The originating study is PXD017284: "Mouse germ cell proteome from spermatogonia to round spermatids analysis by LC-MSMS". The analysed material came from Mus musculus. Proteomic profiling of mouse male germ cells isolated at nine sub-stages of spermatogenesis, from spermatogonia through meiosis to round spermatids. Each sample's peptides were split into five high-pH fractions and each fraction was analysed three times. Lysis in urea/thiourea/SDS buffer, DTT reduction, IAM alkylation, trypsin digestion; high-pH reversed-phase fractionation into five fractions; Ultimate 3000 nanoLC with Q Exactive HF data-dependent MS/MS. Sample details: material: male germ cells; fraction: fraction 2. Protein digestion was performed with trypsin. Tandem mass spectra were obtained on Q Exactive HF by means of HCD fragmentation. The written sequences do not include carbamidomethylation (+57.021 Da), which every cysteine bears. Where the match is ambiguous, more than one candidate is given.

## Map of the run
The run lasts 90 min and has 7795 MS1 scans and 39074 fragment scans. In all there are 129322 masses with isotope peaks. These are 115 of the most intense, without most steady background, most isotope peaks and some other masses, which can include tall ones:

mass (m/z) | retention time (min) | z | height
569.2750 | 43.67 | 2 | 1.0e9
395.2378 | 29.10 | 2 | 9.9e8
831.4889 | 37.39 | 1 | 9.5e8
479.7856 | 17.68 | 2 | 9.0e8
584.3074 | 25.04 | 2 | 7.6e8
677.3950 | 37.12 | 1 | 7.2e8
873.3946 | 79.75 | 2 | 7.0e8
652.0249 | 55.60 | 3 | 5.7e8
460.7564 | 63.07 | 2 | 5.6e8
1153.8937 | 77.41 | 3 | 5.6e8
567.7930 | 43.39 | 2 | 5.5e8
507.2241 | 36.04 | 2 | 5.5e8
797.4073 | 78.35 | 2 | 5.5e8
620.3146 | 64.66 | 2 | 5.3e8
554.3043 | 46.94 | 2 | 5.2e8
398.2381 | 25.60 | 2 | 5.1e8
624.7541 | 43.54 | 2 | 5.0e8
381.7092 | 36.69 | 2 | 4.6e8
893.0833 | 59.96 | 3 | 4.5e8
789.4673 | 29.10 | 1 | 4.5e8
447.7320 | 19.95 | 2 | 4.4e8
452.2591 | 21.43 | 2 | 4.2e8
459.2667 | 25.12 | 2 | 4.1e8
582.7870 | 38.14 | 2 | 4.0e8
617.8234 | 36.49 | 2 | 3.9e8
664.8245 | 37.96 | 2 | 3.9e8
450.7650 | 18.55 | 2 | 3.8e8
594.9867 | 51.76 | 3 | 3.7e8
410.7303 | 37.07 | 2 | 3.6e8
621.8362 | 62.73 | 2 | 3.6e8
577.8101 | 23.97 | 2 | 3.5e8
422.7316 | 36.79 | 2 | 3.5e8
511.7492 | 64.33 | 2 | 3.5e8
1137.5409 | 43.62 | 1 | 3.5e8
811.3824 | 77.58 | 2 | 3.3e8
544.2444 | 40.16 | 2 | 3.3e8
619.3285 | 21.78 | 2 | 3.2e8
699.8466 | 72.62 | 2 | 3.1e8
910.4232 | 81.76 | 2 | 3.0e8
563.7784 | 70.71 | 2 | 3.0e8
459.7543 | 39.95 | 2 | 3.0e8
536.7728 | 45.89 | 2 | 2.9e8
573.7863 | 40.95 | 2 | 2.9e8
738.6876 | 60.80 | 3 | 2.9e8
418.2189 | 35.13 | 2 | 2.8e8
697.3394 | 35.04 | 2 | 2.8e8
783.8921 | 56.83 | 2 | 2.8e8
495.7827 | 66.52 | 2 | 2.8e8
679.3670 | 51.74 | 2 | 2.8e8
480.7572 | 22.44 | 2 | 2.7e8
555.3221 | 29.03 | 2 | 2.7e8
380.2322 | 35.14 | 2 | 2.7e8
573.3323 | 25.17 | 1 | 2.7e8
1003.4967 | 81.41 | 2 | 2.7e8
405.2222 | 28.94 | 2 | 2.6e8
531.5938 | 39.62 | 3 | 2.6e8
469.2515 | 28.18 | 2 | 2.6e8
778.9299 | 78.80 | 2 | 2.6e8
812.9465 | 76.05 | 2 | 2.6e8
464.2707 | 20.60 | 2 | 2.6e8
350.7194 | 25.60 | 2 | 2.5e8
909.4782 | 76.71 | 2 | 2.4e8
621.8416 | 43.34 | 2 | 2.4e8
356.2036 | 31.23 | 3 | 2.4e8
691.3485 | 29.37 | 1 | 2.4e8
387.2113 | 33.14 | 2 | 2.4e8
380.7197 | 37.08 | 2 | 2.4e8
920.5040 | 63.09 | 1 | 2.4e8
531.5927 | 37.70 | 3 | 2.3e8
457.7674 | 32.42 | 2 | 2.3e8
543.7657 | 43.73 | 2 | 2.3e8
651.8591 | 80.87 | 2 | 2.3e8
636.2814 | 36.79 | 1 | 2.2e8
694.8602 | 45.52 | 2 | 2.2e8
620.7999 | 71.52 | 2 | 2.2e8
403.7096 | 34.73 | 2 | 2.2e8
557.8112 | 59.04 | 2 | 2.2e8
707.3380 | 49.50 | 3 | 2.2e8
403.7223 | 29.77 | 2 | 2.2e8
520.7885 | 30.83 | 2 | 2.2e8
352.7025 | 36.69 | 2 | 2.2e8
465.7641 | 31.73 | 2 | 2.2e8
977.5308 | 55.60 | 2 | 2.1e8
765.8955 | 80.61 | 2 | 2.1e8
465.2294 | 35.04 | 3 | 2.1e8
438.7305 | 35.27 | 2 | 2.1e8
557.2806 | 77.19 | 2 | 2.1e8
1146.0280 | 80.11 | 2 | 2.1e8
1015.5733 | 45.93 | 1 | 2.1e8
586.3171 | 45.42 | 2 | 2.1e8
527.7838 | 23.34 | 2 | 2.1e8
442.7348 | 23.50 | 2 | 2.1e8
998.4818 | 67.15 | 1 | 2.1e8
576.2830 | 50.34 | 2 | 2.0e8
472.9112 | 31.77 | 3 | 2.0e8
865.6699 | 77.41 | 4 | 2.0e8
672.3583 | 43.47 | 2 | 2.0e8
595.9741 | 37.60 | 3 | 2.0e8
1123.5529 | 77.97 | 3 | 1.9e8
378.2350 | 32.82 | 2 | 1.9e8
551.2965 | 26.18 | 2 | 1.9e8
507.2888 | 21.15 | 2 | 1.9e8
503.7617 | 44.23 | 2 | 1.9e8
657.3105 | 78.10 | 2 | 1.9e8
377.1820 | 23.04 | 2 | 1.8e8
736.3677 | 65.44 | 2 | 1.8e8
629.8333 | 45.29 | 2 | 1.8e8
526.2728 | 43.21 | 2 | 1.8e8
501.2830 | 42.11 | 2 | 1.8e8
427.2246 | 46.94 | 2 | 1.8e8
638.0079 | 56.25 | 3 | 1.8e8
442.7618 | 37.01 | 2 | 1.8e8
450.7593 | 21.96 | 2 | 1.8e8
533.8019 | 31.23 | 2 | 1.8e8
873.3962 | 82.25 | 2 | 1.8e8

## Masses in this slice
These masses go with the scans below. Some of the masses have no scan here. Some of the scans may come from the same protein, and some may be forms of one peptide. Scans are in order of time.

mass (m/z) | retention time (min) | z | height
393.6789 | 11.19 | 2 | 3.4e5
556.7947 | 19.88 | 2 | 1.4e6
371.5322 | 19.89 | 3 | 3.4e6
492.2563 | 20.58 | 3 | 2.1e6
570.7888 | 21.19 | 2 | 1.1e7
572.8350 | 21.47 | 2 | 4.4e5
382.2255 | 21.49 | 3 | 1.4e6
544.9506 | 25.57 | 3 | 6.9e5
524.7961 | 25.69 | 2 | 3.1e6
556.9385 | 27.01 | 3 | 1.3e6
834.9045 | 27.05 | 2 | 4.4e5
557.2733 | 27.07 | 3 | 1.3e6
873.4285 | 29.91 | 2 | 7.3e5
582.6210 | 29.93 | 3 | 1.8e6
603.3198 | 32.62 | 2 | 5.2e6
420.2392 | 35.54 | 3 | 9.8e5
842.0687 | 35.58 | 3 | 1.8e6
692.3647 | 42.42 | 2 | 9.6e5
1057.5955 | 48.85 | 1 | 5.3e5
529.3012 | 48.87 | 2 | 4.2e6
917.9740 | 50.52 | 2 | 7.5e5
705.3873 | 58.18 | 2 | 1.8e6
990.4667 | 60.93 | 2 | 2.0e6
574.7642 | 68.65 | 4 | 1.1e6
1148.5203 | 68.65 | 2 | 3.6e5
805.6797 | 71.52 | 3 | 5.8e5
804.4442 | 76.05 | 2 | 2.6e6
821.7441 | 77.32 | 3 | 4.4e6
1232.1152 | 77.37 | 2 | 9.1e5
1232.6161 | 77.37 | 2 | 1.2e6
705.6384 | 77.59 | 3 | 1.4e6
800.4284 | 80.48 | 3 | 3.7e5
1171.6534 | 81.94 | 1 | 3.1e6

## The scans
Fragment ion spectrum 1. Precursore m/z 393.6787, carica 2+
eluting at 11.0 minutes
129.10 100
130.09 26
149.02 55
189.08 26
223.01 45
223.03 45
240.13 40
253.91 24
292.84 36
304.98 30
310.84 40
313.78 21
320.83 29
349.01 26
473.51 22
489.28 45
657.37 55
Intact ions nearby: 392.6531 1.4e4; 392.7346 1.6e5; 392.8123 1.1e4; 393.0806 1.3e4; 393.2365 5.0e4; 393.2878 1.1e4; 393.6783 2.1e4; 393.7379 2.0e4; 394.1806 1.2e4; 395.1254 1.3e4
ID: not identified

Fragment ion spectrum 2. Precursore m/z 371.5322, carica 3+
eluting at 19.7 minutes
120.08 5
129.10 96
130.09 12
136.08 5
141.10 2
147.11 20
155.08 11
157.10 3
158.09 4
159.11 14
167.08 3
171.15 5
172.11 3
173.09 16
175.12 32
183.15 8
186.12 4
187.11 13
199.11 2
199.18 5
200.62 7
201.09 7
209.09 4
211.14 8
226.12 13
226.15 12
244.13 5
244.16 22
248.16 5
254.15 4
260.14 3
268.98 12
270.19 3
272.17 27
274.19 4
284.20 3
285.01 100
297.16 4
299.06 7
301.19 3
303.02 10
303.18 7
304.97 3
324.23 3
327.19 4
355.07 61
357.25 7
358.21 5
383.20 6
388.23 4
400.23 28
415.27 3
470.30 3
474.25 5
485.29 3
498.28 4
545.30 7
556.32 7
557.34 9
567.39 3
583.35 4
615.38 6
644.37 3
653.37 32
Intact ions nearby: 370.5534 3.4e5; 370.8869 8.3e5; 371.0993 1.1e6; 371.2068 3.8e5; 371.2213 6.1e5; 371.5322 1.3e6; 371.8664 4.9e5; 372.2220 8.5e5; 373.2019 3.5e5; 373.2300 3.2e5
ID: AEMKPGVPQR, probability 99%
Assigned peaks:
  175.12 y1
  303.18 y2
  400.23 y3
  200.62 y3(2+)
  556.32 y5
  653.37 y6
  327.19 y6(2+)
  201.09 b2
  158.09 y1-NH3
  383.20 y3-NH3
  173.09 a2
  254.15 int. PGV

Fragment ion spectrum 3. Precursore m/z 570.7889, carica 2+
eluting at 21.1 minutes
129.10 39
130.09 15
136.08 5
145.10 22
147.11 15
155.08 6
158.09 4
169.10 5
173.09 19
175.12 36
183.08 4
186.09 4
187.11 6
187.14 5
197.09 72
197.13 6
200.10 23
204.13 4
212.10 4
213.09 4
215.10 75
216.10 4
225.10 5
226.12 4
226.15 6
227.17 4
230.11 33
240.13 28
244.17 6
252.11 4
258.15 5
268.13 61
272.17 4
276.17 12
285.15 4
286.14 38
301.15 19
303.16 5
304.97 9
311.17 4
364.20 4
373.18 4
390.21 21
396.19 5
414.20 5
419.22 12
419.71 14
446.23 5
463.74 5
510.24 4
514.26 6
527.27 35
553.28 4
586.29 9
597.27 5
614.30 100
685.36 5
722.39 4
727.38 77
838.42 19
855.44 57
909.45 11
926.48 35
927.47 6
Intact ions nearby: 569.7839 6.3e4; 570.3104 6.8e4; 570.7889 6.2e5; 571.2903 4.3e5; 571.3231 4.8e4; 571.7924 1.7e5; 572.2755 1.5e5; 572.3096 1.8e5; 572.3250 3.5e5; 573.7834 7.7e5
ID: [Acetyl]-ATAQLSHNTR, probability 99%
Assigned peaks:
  175.12 y1
  276.17 y2
  390.21 y3
  527.27 y4
  614.30 y5
  727.38 y6
  364.20 y6(2+)
  855.44 y7
  926.48 y8
  463.74 y8(2+)
  514.26 y9(2+)
  215.10 b2
  286.14 b3
  414.20 b4
  158.09 y1-NH3
  373.18 y3-NH3
  510.24 y4-NH3
  597.27 y5-NH3
  838.42 y7-NH3
  419.22 y7-H2O(2+)
  419.71 y7-NH3(2+)
  909.45 y8-NH3
  197.09 b2-H2O
  268.13 b3-H2O
  396.19 b4-H2O
  187.11 a2
  258.15 a3
  145.10 int. TA-CO
  155.08 int. TA-H2O
  173.09 int. TA
  200.10 int. AQ
  225.10 int. SH
  252.11 int. HN
  301.15 int. TAQ

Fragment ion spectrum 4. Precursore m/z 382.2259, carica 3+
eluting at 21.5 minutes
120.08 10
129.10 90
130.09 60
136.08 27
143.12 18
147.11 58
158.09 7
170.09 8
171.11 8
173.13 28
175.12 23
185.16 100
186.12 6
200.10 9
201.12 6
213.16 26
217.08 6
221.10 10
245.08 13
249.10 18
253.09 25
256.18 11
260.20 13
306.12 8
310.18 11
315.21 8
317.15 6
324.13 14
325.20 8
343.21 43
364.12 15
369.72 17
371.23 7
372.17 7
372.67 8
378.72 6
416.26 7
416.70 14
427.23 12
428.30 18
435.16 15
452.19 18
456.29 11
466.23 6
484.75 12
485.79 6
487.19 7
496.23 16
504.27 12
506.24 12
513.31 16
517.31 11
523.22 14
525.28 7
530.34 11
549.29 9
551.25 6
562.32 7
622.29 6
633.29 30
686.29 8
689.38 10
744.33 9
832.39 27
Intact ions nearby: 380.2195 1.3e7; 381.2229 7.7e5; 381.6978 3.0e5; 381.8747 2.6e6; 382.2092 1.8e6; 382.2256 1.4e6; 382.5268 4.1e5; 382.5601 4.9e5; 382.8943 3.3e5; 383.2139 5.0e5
ID: RVSIGKDELK, probability 99%
Assigned peaks:
  147.11 y1
  260.20 y2
  504.27 y4
  689.38 y6
  256.18 b2
  343.21 b3
  456.29 b4
  513.31 b5
  378.72 b7(2+)
  129.10 y1-H2O
  130.09 y1-NH3
  371.23 y3-H2O
  485.79 y9-H2O(2+)
  120.08 b2-NH3(2+)
  325.20 b3-H2O
  369.72 b7-H2O(2+)
  315.21 a3
  428.30 a4

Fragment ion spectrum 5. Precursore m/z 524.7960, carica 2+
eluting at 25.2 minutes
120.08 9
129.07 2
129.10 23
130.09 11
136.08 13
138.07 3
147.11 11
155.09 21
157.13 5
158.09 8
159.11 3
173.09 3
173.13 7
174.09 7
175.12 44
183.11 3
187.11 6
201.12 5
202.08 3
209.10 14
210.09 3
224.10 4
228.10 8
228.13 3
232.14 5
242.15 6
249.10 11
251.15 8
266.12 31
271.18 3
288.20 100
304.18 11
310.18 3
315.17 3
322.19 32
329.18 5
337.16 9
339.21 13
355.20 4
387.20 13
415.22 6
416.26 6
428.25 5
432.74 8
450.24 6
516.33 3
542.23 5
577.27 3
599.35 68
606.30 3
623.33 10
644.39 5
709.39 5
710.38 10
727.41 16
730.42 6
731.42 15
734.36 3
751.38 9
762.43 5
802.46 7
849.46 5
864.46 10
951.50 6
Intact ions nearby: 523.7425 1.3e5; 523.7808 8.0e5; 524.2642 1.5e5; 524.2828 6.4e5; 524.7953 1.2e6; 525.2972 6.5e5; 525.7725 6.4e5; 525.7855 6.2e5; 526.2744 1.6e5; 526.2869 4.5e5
ID: LAHQPVDLR, probability 99%
Assigned peaks:
  175.12 y1
  288.20 y2
  599.35 y5
  727.41 y6
  864.46 y7
  432.74 y7(2+)
  322.19 b3
  450.24 b4
  158.09 y1-NH3
  271.18 y2-NH3
  709.39 y6-H2O
  710.38 y6-NH3
  355.20 y6-H2O(2+)
  304.18 b3-H2O
  157.13 a2
  209.10 int. AH
  266.12 int. HQ
  337.16 int. AHQ

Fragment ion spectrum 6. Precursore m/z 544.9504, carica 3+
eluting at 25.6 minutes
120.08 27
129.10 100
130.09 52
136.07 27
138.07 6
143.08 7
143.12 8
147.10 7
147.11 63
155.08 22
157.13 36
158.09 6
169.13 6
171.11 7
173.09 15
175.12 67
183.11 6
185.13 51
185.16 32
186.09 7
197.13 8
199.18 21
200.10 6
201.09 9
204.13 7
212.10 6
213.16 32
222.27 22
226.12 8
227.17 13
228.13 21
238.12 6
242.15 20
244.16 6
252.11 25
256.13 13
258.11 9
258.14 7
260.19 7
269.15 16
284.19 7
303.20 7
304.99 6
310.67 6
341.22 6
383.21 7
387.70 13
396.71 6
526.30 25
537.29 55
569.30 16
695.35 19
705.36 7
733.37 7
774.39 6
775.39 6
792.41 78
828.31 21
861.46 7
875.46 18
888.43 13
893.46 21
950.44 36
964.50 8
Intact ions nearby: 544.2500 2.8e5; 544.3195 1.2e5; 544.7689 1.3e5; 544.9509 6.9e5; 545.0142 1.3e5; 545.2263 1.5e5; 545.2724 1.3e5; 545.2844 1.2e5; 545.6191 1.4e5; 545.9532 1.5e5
ID: IAVQGAEATPGTPGHAR, probability 99%
Assigned peaks:
  175.12 y1
  383.21 y3
  537.29 y5
  269.15 y5(2+)
  695.35 y7
  792.41 y8
  396.71 y8(2+)
  893.46 y9
  964.50 y10
  185.13 b2
  284.19 b3
  158.09 y1-NH3
  310.67 y6-H2O(2+)
  774.39 y8-H2O
  775.39 y8-NH3
  387.70 y8-H2O(2+)
  157.13 a2
  238.12 int. TPG-H2O
  256.13 int. TPG
  258.11 int. GAE

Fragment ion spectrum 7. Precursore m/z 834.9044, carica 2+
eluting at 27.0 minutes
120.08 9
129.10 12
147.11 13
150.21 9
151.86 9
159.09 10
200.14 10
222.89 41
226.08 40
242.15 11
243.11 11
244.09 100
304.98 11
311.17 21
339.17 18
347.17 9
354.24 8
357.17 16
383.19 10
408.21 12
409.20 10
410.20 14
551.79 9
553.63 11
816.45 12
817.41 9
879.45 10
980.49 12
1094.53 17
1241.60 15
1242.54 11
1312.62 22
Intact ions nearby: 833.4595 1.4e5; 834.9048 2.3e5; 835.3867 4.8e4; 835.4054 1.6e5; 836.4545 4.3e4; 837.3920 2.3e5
ID: ENIAFNTGGGHHSSLK, probability 90%
Assigned peaks:
  147.11 y1
  879.45 y9
  980.49 y10
  1094.53 y11
  1241.60 y12
  1312.62 y13
  244.09 b2
  357.17 b3
  129.10 y1-H2O
  226.08 b2-H2O
  339.17 b3-H2O
  410.20 b4-H2O
  120.08 imm F

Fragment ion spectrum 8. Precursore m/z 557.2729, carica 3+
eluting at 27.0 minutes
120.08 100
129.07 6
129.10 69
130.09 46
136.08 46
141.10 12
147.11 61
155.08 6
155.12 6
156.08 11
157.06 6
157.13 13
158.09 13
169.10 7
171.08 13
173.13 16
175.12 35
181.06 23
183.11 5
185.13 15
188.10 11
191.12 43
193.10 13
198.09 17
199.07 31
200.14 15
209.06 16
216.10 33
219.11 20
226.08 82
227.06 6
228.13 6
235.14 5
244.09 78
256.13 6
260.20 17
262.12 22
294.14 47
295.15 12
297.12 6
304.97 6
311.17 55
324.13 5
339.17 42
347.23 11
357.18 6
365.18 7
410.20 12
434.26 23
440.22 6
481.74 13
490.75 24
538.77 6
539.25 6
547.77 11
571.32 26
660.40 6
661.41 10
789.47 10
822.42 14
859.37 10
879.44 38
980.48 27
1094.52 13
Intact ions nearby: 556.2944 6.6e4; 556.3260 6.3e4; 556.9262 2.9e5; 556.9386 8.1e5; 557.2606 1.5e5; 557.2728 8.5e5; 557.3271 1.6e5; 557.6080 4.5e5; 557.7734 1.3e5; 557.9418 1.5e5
ID: ENIAFNTGGGHHSSLK selected as M+1, probability 99%
Assigned peaks:
  147.11 y1
  260.20 y2
  347.23 y3
  434.26 y4
  571.32 y5
  822.42 y8
  879.44 y9
  440.22 y9(2+)
  980.48 y10
  490.75 y10(2+)
  547.77 y11(2+)
  244.09 b2
  357.18 b3
  129.10 y1-H2O
  130.09 y1-NH3
  481.74 y10-H2O(2+)
  538.77 y11-H2O(2+)
  539.25 y11-NH3(2+)
  226.08 b2-H2O
  227.06 b2-NH3
  339.17 b3-H2O
  410.20 b4-H2O
  216.10 a2
  157.13 int. IA-CO
  185.13 int. IA
  191.12 int. AF-CO
  200.14 int. NI-CO
  219.11 int. AF
  228.13 int. NI
  262.12 int. FN
  120.08 imm F

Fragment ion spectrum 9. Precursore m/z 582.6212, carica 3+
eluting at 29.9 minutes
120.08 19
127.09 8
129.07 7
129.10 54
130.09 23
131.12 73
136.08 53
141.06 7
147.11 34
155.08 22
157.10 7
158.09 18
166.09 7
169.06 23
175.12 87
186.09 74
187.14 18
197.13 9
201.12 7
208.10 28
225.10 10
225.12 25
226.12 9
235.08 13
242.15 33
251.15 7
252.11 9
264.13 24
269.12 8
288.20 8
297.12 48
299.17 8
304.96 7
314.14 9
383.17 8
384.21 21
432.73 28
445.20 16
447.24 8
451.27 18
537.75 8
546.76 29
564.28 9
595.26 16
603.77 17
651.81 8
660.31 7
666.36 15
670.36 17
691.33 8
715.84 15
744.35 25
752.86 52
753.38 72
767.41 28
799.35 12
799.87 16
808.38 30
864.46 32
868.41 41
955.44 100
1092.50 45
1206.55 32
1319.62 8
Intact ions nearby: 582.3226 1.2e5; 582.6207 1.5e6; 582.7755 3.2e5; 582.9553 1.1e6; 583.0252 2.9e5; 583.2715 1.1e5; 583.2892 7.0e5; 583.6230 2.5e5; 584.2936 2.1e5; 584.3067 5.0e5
ID: IQGQLNHSDSSQYIR, probability 99%
Assigned peaks:
  175.12 y1
  288.20 y2
  451.27 y3
  666.36 y5
  868.41 y7
  955.44 y8
  1092.50 y9
  546.76 y9(2+)
  1206.55 y10
  603.77 y10(2+)
  1319.62 y11
  660.31 y11(2+)
  752.86 y13(2+)
  242.15 b2
  299.17 b3
  158.09 y1-NH3
  537.75 y9-H2O(2+)
  595.26 y10-NH3(2+)
  651.81 y11-NH3(2+)
  715.84 y12-NH3(2+)
  744.35 y13-NH3(2+)
  808.38 y14-NH3(2+)
  225.12 b2-NH3
  186.09 int. QG
  225.10 int. HS
  252.11 int. NH
  314.14 int. QGQ
  136.08 imm Y

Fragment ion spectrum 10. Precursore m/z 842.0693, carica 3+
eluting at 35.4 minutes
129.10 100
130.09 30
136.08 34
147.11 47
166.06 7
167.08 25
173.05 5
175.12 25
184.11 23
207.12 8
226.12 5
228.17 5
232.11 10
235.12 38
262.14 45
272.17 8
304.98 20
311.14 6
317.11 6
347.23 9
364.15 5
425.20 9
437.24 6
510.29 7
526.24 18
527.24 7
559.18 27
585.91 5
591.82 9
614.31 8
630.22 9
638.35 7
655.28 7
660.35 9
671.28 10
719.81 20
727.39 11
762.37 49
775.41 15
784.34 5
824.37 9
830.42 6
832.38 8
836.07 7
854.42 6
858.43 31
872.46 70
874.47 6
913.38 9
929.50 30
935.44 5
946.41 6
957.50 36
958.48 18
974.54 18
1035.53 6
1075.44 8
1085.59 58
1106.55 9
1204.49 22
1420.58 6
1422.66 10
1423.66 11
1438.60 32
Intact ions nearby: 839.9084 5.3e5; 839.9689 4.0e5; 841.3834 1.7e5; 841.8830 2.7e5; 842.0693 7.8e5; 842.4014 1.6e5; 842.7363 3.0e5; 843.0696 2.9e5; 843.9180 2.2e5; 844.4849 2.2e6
ID: RPTCVIMVKPHEEYQETYDK selected as M+1, probability 99%
Assigned peaks:
  147.11 y1
  262.14 y2
  425.20 y3
  526.24 y4
  655.28 y5
  946.41 y7
  1075.44 y8
  1204.49 y9
  671.28 y10(2+)
  1438.60 y11
  719.81 y11(2+)
  614.31 b5
  727.39 b6
  858.43 b7
  957.50 b8
  1085.59 b9
  591.82 b10(2+)
  660.35 b11(2+)
  129.10 y1-H2O
  130.09 y1-NH3
  1420.58 y11-H2O
  824.37 y13-H2O(2+)
  929.50 a8
  836.07 parent-NH3(3+)
  207.12 int. PH-CO
  228.17 int. VK
  235.12 int. PH
  136.08 imm Y

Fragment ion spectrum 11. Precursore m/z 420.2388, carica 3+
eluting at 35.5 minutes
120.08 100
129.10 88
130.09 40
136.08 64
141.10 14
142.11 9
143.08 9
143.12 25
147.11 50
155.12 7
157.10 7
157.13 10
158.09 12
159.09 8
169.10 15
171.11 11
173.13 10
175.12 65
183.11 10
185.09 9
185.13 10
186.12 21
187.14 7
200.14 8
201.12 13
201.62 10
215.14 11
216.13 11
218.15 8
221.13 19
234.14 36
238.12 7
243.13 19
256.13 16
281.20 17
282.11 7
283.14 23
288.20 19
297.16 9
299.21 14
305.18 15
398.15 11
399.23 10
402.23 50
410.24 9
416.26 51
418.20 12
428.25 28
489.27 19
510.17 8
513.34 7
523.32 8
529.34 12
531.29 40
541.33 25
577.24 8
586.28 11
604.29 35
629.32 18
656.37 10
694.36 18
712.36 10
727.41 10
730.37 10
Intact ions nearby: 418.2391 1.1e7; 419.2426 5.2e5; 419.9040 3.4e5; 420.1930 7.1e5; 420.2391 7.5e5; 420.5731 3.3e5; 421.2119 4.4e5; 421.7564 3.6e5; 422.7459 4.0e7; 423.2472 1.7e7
ID: GKIEILDSPASK selected as M+1, probability 90%
Assigned peaks:
  147.11 y1
  234.14 y2
  305.18 y3
  402.23 y4
  201.62 y4(2+)
  489.27 y5
  604.29 y6
  186.12 b2
  299.21 b3
  428.25 b4
  541.33 b5
  129.10 y1-H2O
  130.09 y1-NH3
  216.13 y2-H2O
  586.28 y6-H2O
  169.10 b2-NH3
  281.20 b3-H2O
  141.10 b3-H2O(2+)
  410.24 b4-H2O
  523.32 b5-H2O
  238.12 int. SPA-H2O
  256.13 int. SPA

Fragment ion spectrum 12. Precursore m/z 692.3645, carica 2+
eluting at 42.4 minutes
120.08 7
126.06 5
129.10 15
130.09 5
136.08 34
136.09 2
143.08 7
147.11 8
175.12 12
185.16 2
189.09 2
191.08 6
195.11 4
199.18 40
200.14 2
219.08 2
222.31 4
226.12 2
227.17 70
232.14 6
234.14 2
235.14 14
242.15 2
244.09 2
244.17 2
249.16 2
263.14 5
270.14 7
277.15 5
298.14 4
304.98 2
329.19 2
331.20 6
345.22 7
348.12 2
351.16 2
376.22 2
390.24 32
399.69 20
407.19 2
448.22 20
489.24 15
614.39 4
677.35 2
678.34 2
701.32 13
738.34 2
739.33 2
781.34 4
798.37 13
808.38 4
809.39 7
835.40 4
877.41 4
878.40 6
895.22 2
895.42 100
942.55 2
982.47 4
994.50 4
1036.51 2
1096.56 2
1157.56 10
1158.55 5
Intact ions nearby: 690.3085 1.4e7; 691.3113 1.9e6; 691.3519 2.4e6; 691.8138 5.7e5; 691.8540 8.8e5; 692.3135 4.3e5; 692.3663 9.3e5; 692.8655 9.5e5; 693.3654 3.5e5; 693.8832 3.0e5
ID: IIYVPPPDQEGR, probability 99%
Assigned peaks:
  175.12 y1
  232.14 y2
  489.24 y4
  701.32 y6
  351.16 y6(2+)
  798.37 y7
  399.69 y7(2+)
  895.42 y8
  448.22 y8(2+)
  994.50 y9
  1157.56 y10
  227.17 b2
  390.24 b3
  781.34 y7-NH3
  877.41 y8-H2O
  878.40 y8-NH3
  199.18 a2
  195.11 int. PP
  235.14 int. YV-CO
  244.09 int. DQ
  249.16 int. IY-CO
  263.14 int. YV
  277.15 int. IY
  376.22 int. IYV
  407.19 int. PPPD
  136.08 imm Y

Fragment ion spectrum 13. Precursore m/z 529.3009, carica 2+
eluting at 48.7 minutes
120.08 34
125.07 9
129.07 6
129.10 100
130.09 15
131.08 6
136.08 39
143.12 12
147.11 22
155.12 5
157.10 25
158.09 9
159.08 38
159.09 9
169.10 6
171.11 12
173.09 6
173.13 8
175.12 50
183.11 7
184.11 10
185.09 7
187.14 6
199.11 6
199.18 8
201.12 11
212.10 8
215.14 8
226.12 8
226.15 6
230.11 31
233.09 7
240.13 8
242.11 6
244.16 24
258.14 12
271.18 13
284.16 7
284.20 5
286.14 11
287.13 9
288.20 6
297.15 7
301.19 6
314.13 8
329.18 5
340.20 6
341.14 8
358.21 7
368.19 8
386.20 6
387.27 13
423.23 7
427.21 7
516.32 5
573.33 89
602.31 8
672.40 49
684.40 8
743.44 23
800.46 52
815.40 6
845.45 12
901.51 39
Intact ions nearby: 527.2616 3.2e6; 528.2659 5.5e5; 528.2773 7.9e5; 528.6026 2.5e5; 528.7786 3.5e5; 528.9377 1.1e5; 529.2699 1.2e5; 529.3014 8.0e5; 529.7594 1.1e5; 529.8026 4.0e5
ID: GVTGAVGEVLR, probability 99%
Assigned peaks:
  175.12 y1
  288.20 y2
  387.27 y3
  516.32 y4
  573.33 y5
  672.40 y6
  743.44 y7
  800.46 y8
  901.51 y9
  157.10 b2
  258.14 b3
  386.20 b5
  158.09 y1-NH3
  271.18 y2-NH3
  240.13 b3-H2O
  297.15 b4-H2O
  368.19 b5-H2O
  129.10 a2
  358.21 a5
  129.07 int. GA
  131.08 int. TG-CO
  143.12 int. AV-CO
  159.08 int. TG
  171.11 int. AV
  173.13 int. VT-CO
  183.11 int. VT-H2O
  201.12 int. VT
  212.10 int. TGA-H2O
  230.11 int. TGA
  286.14 int. VGE
  329.18 int. VTGA

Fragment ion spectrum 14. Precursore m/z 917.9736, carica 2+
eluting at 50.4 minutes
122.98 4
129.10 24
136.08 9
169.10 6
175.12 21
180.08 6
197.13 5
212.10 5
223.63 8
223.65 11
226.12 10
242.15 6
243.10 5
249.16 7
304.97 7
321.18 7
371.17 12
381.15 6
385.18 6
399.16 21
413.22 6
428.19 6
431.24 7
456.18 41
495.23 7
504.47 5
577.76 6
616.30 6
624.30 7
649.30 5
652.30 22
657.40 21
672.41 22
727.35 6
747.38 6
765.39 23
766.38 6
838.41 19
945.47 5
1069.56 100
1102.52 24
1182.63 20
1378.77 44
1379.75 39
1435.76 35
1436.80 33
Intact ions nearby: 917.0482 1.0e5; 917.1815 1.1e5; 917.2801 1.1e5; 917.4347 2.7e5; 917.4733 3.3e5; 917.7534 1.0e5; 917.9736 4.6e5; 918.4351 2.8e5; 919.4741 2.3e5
ID: SSSHGPVLPEADQQILR selected as M+1, probability 90%
Assigned peaks:
  175.12 y1
  657.40 y5
  1069.56 y9
  1378.77 y12
  399.16 b4
  456.18 b5
  652.30 b7
  765.39 b8
  381.15 b4-H2O
  747.38 b8-H2O
  371.17 a4
  428.19 a5
  197.13 int. PV
  242.15 int. QI

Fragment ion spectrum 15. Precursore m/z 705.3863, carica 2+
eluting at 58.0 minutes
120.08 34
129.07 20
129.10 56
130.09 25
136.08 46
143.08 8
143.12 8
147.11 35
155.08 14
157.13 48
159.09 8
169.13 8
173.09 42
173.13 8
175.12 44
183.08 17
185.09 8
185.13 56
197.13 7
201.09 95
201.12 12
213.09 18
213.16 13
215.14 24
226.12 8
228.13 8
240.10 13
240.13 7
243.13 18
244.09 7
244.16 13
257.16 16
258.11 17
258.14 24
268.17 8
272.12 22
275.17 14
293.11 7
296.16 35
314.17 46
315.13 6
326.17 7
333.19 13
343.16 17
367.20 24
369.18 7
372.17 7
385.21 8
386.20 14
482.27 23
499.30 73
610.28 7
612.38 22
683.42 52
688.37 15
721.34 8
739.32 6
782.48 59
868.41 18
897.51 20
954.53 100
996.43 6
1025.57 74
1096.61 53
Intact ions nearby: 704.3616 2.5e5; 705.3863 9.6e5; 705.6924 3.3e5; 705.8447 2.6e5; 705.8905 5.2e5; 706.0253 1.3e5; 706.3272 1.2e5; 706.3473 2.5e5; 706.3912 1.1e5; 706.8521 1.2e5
ID: EALAAGDVALPQVR, probability 99%
Assigned peaks:
  175.12 y1
  499.30 y4
  612.38 y5
  683.42 y6
  782.48 y7
  897.51 y8
  954.53 y9
  1025.57 y10
  1096.61 y11
  201.09 b2
  314.17 b3
  385.21 b4
  257.16 y2-NH3
  482.27 y4-NH3
  183.08 b2-H2O
  296.16 b3-H2O
  367.20 b4-H2O
  610.28 b7-H2O
  173.09 a2
  129.07 int. AG
  143.08 int. AA
  157.13 int. AL-CO
  185.13 int. AL
  226.12 int. PQ
  228.13 int. QV
  244.09 int. AGD
  272.12 int. GDV
  315.13 int. AAGD
  343.16 int. AGDV

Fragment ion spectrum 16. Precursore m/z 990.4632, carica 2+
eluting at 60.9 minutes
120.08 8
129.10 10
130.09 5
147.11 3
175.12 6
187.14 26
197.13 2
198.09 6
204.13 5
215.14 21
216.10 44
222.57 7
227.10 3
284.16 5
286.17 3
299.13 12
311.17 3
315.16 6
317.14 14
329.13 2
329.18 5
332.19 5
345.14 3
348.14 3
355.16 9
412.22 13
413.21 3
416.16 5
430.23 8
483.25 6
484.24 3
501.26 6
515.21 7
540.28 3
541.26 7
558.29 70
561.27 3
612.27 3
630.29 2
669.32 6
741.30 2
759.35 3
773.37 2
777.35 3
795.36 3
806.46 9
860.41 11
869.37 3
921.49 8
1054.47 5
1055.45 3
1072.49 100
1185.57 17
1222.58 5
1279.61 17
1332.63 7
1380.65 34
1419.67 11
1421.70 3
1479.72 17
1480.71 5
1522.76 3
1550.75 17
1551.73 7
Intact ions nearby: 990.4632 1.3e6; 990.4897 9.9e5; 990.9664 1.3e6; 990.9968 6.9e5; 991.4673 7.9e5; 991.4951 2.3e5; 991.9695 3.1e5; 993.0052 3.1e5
ID: TLSQMSFIPDSSQPEQGK, probability 99%
Assigned peaks:
  147.11 y1
  204.13 y2
  332.19 y3
  558.29 y5
  773.37 y7
  860.41 y8
  1072.49 y10
  1185.57 y11
  1332.63 y12
  1419.67 y13
  215.14 b2
  430.23 b4
  561.27 b5
  795.36 b7
  129.10 y1-H2O
  130.09 y1-NH3
  315.16 y3-NH3
  540.28 y5-H2O
  541.26 y5-NH3
  669.32 y6-NH3
  1054.47 y10-H2O
  1055.45 y10-NH3
  197.13 b2-H2O
  284.16 b3-H2O
  412.22 b4-H2O
  630.29 b6-H2O
  777.35 b7-H2O
  187.14 a2
  198.09 int. SQ-H2O
  216.10 int. SQ
  227.10 int. PE
  311.17 int. LSQ-H2O
  329.18 int. LSQ
  355.16 int. QPE
  515.21 int. PDSSQ
  120.08 imm F

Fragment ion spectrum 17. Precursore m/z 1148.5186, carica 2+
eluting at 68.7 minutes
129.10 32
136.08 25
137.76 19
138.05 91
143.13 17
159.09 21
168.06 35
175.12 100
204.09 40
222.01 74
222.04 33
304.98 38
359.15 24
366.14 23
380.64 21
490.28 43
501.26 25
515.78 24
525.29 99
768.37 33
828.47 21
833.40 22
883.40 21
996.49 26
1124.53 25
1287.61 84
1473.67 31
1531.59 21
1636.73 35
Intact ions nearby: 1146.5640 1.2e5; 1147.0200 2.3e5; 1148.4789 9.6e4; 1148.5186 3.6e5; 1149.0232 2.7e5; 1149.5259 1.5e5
ID: DKDGLMYWYQLDQDHNVR, probability 99%
Assigned peaks:
  175.12 y1
  525.29 y4
  768.37 y6
  883.40 y7
  996.49 y8
  1124.53 y9
  1287.61 y10
  1473.67 y11
  1636.73 y12
  359.15 b3
  136.08 imm Y
  159.09 imm W

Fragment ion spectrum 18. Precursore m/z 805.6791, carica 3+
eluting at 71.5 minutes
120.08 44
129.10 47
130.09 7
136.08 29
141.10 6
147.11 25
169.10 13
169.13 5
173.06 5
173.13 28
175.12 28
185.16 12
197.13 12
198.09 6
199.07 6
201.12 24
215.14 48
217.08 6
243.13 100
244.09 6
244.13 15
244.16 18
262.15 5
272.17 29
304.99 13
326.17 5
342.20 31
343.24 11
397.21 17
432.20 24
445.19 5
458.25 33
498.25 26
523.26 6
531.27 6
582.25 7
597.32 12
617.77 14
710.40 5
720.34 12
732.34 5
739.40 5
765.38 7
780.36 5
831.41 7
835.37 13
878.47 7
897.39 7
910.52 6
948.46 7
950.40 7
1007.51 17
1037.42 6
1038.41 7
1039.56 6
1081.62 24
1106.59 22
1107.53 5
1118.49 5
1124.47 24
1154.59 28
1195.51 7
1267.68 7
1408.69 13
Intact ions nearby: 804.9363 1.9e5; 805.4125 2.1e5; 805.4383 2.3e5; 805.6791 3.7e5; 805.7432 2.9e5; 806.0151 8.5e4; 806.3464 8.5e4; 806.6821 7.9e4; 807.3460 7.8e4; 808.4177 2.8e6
ID: FFHVSGGVDGDTASSDDFDWPR selected as M+1, probability 99%
Assigned peaks:
  175.12 y1
  272.17 y2
  458.25 y3
  720.34 y5
  835.37 y6
  950.40 y7
  1037.42 y8
  1124.47 y9
  1195.51 y10
  432.20 b3
  531.27 b4
  732.34 b7
  831.41 b8
  1118.49 b11
  120.08 imm F

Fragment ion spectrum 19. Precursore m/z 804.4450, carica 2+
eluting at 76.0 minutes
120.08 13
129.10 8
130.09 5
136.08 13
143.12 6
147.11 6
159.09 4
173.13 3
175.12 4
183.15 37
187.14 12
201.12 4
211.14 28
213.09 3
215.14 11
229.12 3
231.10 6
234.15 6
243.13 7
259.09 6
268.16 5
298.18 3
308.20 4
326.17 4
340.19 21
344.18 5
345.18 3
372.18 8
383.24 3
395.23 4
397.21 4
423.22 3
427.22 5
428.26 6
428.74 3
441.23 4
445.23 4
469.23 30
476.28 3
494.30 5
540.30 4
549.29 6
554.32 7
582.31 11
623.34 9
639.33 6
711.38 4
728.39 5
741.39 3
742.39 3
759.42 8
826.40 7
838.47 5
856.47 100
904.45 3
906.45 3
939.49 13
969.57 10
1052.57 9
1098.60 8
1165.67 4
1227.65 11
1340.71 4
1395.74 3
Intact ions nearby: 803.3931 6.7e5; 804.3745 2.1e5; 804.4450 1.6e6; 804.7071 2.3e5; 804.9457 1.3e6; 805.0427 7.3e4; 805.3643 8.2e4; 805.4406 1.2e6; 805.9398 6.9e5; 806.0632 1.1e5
ID: GIPLEELPPLSVESK, probability 99%
Assigned peaks:
  147.11 y1
  234.15 y2
  549.29 y5
  759.42 y7
  856.47 y8
  428.74 y8(2+)
  969.57 y9
  1098.60 y10
  1227.65 y11
  1340.71 y12
  268.16 b3
  639.33 b6
  129.10 y1-H2O
  130.09 y1-NH3
  345.18 y3-H2O
  445.23 y4-NH3
  742.39 y7-NH3
  838.47 y8-H2O
  476.28 y9-H2O(2+)
  143.12 a2
  298.18 int. PLS
  308.20 int. LPP
  340.19 int. PLE
  372.18 int. LEE
  395.23 int. PPLS
  469.23 int. PLEE
  494.30 int. PPLSV
  582.31 int. PLEEL
  623.34 int. PPLSVE

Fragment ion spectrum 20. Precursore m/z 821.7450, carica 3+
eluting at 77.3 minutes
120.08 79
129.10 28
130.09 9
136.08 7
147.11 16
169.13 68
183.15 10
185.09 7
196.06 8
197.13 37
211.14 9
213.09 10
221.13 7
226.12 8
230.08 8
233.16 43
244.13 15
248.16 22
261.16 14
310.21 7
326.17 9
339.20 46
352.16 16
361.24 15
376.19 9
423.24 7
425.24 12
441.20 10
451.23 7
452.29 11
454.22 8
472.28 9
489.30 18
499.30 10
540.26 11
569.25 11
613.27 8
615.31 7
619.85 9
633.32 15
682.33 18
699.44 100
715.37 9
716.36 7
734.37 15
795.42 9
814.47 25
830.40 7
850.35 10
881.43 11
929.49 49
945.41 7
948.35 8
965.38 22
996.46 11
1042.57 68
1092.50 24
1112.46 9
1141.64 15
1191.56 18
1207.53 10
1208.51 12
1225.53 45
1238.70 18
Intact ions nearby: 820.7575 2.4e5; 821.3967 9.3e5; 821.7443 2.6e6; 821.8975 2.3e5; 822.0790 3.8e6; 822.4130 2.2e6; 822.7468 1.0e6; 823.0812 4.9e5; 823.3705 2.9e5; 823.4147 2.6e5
ID: LFDKETFDNDPVLDDPLQITK, probability 99%
Assigned peaks:
  147.11 y1
  248.16 y2
  361.24 y3
  489.30 y4
  699.44 y6
  814.47 y7
  929.49 y8
  1042.57 y9
  1141.64 y10
  1238.70 y11
  619.85 y11(2+)
  261.16 b2
  376.19 b3
  633.32 b5
  734.37 b6
  881.43 b7
  996.46 b8
  1225.53 b10
  613.27 b10(2+)
  129.10 y1-H2O
  130.09 y1-NH3
  472.28 y4-NH3
  244.13 b4-NH3(2+)
  615.31 b5-H2O
  716.36 b6-H2O
  1092.50 b9-H2O
  1207.53 b10-H2O
  1208.51 b10-NH3
  233.16 a2
  169.13 int. PV-CO
  183.15 int. PL-CO
  185.09 int. DP-CO
  197.13 int. PV
  211.14 int. PL
  213.09 int. DP
  230.08 int. DN
  310.21 int. PVL
  326.17 int. DPL
  339.20 int. PLQ
  425.24 int. DPVL
  441.20 int. LDDP
  452.29 int. PLQI
  454.22 int. DPLQ
  540.26 int. PVLDD
  120.08 imm F

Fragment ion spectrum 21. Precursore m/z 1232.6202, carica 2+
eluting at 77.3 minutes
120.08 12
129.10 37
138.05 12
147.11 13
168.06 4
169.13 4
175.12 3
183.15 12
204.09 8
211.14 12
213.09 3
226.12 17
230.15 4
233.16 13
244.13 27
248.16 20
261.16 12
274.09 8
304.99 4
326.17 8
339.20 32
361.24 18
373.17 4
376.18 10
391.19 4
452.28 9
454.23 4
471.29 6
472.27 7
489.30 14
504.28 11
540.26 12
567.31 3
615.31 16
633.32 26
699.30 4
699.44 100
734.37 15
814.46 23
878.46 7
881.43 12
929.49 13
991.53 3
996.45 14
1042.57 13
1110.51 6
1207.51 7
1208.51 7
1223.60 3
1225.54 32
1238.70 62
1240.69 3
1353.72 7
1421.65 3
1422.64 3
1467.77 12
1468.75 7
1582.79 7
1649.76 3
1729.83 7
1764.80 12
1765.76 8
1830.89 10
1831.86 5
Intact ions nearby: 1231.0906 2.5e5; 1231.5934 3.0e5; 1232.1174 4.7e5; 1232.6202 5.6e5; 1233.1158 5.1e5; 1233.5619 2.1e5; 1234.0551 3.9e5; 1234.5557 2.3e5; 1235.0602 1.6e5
ID: LFDKETFDNDPVLDDPLQITK selected as M+1, probability 90%
Assigned peaks:
  147.11 y1
  248.16 y2
  361.24 y3
  489.30 y4
  699.44 y6
  814.46 y7
  929.49 y8
  1042.57 y9
  1238.70 y11
  1353.72 y12
  1467.77 y13
  1582.79 y14
  1729.83 y15
  1830.89 y16
  261.16 b2
  376.18 b3
  504.28 b4
  633.32 b5
  734.37 b6
  881.43 b7
  996.45 b8
  1110.51 b9
  1225.54 b10
  1421.65 b12
  1649.76 b14
  1764.80 b15
  129.10 y1-H2O
  230.15 y2-H2O
  471.29 y4-H2O
  472.27 y4-NH3
  615.31 b5-H2O
  1207.51 b10-H2O
  1208.51 b10-NH3
  233.16 a2
  1223.60 parent-NH3(2+)
  183.15 int. PL-CO
  211.14 int. PL
  213.09 int. DP
  244.13 int. DK
  326.17 int. DPL
  339.20 int. PLQ
  373.17 int. DKE
  391.19 int. FDK
  452.28 int. PLQI
  454.23 int. DPLQ
  540.26 int. PVLDD
  120.08 imm F

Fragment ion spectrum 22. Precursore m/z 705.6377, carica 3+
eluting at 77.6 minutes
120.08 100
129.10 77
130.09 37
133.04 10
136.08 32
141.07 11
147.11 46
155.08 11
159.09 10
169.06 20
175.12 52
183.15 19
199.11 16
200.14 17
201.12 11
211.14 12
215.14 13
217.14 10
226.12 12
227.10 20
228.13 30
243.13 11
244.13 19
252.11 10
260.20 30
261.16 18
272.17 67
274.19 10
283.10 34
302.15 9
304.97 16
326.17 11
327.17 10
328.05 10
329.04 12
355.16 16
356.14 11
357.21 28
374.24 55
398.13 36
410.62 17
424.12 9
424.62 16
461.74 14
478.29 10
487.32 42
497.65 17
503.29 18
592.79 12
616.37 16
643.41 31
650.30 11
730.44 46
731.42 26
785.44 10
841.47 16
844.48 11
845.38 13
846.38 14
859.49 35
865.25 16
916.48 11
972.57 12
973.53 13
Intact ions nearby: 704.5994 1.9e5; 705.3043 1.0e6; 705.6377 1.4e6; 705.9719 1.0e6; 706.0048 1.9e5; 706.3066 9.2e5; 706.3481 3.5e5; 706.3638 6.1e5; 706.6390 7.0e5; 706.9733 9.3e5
ID: no confident match

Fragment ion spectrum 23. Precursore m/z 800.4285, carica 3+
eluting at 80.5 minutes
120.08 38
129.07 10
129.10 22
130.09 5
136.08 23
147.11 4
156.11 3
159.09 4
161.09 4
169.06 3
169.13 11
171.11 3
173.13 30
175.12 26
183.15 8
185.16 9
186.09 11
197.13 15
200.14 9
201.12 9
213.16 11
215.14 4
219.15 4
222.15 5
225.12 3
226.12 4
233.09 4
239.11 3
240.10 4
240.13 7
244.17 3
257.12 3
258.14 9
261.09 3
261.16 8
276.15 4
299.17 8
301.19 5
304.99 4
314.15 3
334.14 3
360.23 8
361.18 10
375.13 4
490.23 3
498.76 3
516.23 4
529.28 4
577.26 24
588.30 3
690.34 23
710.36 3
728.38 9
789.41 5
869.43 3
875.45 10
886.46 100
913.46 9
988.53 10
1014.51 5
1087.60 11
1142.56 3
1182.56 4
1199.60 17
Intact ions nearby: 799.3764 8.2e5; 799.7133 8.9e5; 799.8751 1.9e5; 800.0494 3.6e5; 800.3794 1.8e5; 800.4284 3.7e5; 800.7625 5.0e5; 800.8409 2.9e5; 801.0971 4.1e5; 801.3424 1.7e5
ID: EKEELVFLVLGQQPVISEADR, probability 99%
Assigned peaks:
  175.12 y1
  361.18 y3
  490.23 y4
  577.26 y5
  690.34 y6
  789.41 y7
  886.46 y8
  1014.51 y9
  1142.56 y10
  1199.60 y11
  258.14 b2
  516.23 b4
  728.38 b6
  875.45 b7
  988.53 b8
  1087.60 b9
  869.43 y8-NH3
  498.76 y9-H2O(2+)
  1182.56 y11-NH3
  240.13 b2-H2O
  169.13 int. PV-CO
  171.11 int. LG
  173.13 int. IS-CO
  185.16 int. LV-CO
  186.09 int. GQ
  197.13 int. PV
  201.12 int. IS
  213.16 int. LV
  226.12 int. QP
  257.12 int. QQ
  261.16 int. FL
  299.17 int. LGQ
  314.15 int. GQQ
  360.23 int. LVF
  120.08 imm F

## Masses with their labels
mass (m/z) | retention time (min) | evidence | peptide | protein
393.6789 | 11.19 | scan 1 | unassigned | -
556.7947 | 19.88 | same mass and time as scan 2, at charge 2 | AEMKPGVPQR | Atg2b
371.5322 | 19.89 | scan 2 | AEMKPGVPQR | Atg2b
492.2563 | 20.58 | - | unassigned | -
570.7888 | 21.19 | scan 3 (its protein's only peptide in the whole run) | [Acetyl]-ATAQLSHNTR | Hormad2 (rests on one peptide)
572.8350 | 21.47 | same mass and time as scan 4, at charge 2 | RVSIGKDELK | Nelfcd
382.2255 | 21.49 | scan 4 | RVSIGKDELK | Nelfcd
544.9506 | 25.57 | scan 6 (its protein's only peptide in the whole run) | IAVQGAEATPGTPGHAR | Mast3 (rests on one peptide)
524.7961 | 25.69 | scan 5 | LAHQPVDLR | Atg2b
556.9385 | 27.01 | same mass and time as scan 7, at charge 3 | ENIAFNTGGGHHSSLK | Nol8
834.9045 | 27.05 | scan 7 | ENIAFNTGGGHHSSLK | Nol8
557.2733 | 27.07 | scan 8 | ENIAFNTGGGHHSSLK selected as M+1 | Nol8
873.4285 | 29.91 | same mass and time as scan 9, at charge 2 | IQGQLNHSDSSQYIR | Evi5l
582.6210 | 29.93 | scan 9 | IQGQLNHSDSSQYIR | Evi5l
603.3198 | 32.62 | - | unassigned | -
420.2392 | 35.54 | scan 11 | GKIEILDSPASK selected as M+1 | -
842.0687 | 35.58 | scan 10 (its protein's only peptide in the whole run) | RPTCVIMVKPHEEYQETYDK selected as M+1 | Nhp2 (rests on one peptide)
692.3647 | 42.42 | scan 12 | IIYVPPPDQEGR | Afg2b
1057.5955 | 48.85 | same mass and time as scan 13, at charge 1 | GVTGAVGEVLR | Atg2b
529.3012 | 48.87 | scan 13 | GVTGAVGEVLR | Atg2b
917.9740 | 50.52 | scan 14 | SSSHGPVLPEADQQILR selected as M+1 | Atg2b
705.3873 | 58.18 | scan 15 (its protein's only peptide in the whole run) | EALAAGDVALPQVR | Ydjc (rests on one peptide)
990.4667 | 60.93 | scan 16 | TLSQMSFIPDSSQPEQGK | Rbm44
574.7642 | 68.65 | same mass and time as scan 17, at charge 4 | DKDGLMYWYQLDQDHNVR | Rsf1
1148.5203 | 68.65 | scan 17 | DKDGLMYWYQLDQDHNVR | Rsf1
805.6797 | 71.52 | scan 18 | FFHVSGGVDGDTASSDDFDWPR selected as M+1 | Atg2b
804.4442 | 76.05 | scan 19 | GIPLEELPPLSVESK | Rbm44
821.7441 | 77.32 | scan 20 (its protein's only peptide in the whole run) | LFDKETFDNDPVLDDPLQITK | Tbc1d8b (rests on one peptide)
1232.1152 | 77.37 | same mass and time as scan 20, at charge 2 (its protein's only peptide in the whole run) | LFDKETFDNDPVLDDPLQITK | Tbc1d8b (rests on one peptide)
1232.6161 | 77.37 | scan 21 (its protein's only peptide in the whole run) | LFDKETFDNDPVLDDPLQITK selected as M+1 | Tbc1d8b (rests on one peptide)
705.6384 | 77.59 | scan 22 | unassigned | -
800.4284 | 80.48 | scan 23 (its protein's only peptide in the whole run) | EKEELVFLVLGQQPVISEADR | Rffl (rests on one peptide)
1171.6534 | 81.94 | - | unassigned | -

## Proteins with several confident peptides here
- Scans 2, 5, 13, 14 and 18: 5 peptides of Autophagy-related protein 2 homolog B (Atg2b, Q80XK6). These scans cover residues 825-846, 1374-1383, 1393-1409, 1979-1987 and 2020-2030 of its 2075 residues.
- Scans 16 and 19: 2 peptides of RNA-binding protein 44 (Rbm44, Q3V089). These scans cover residues 636-650 and 694-711 of its 1013 residues.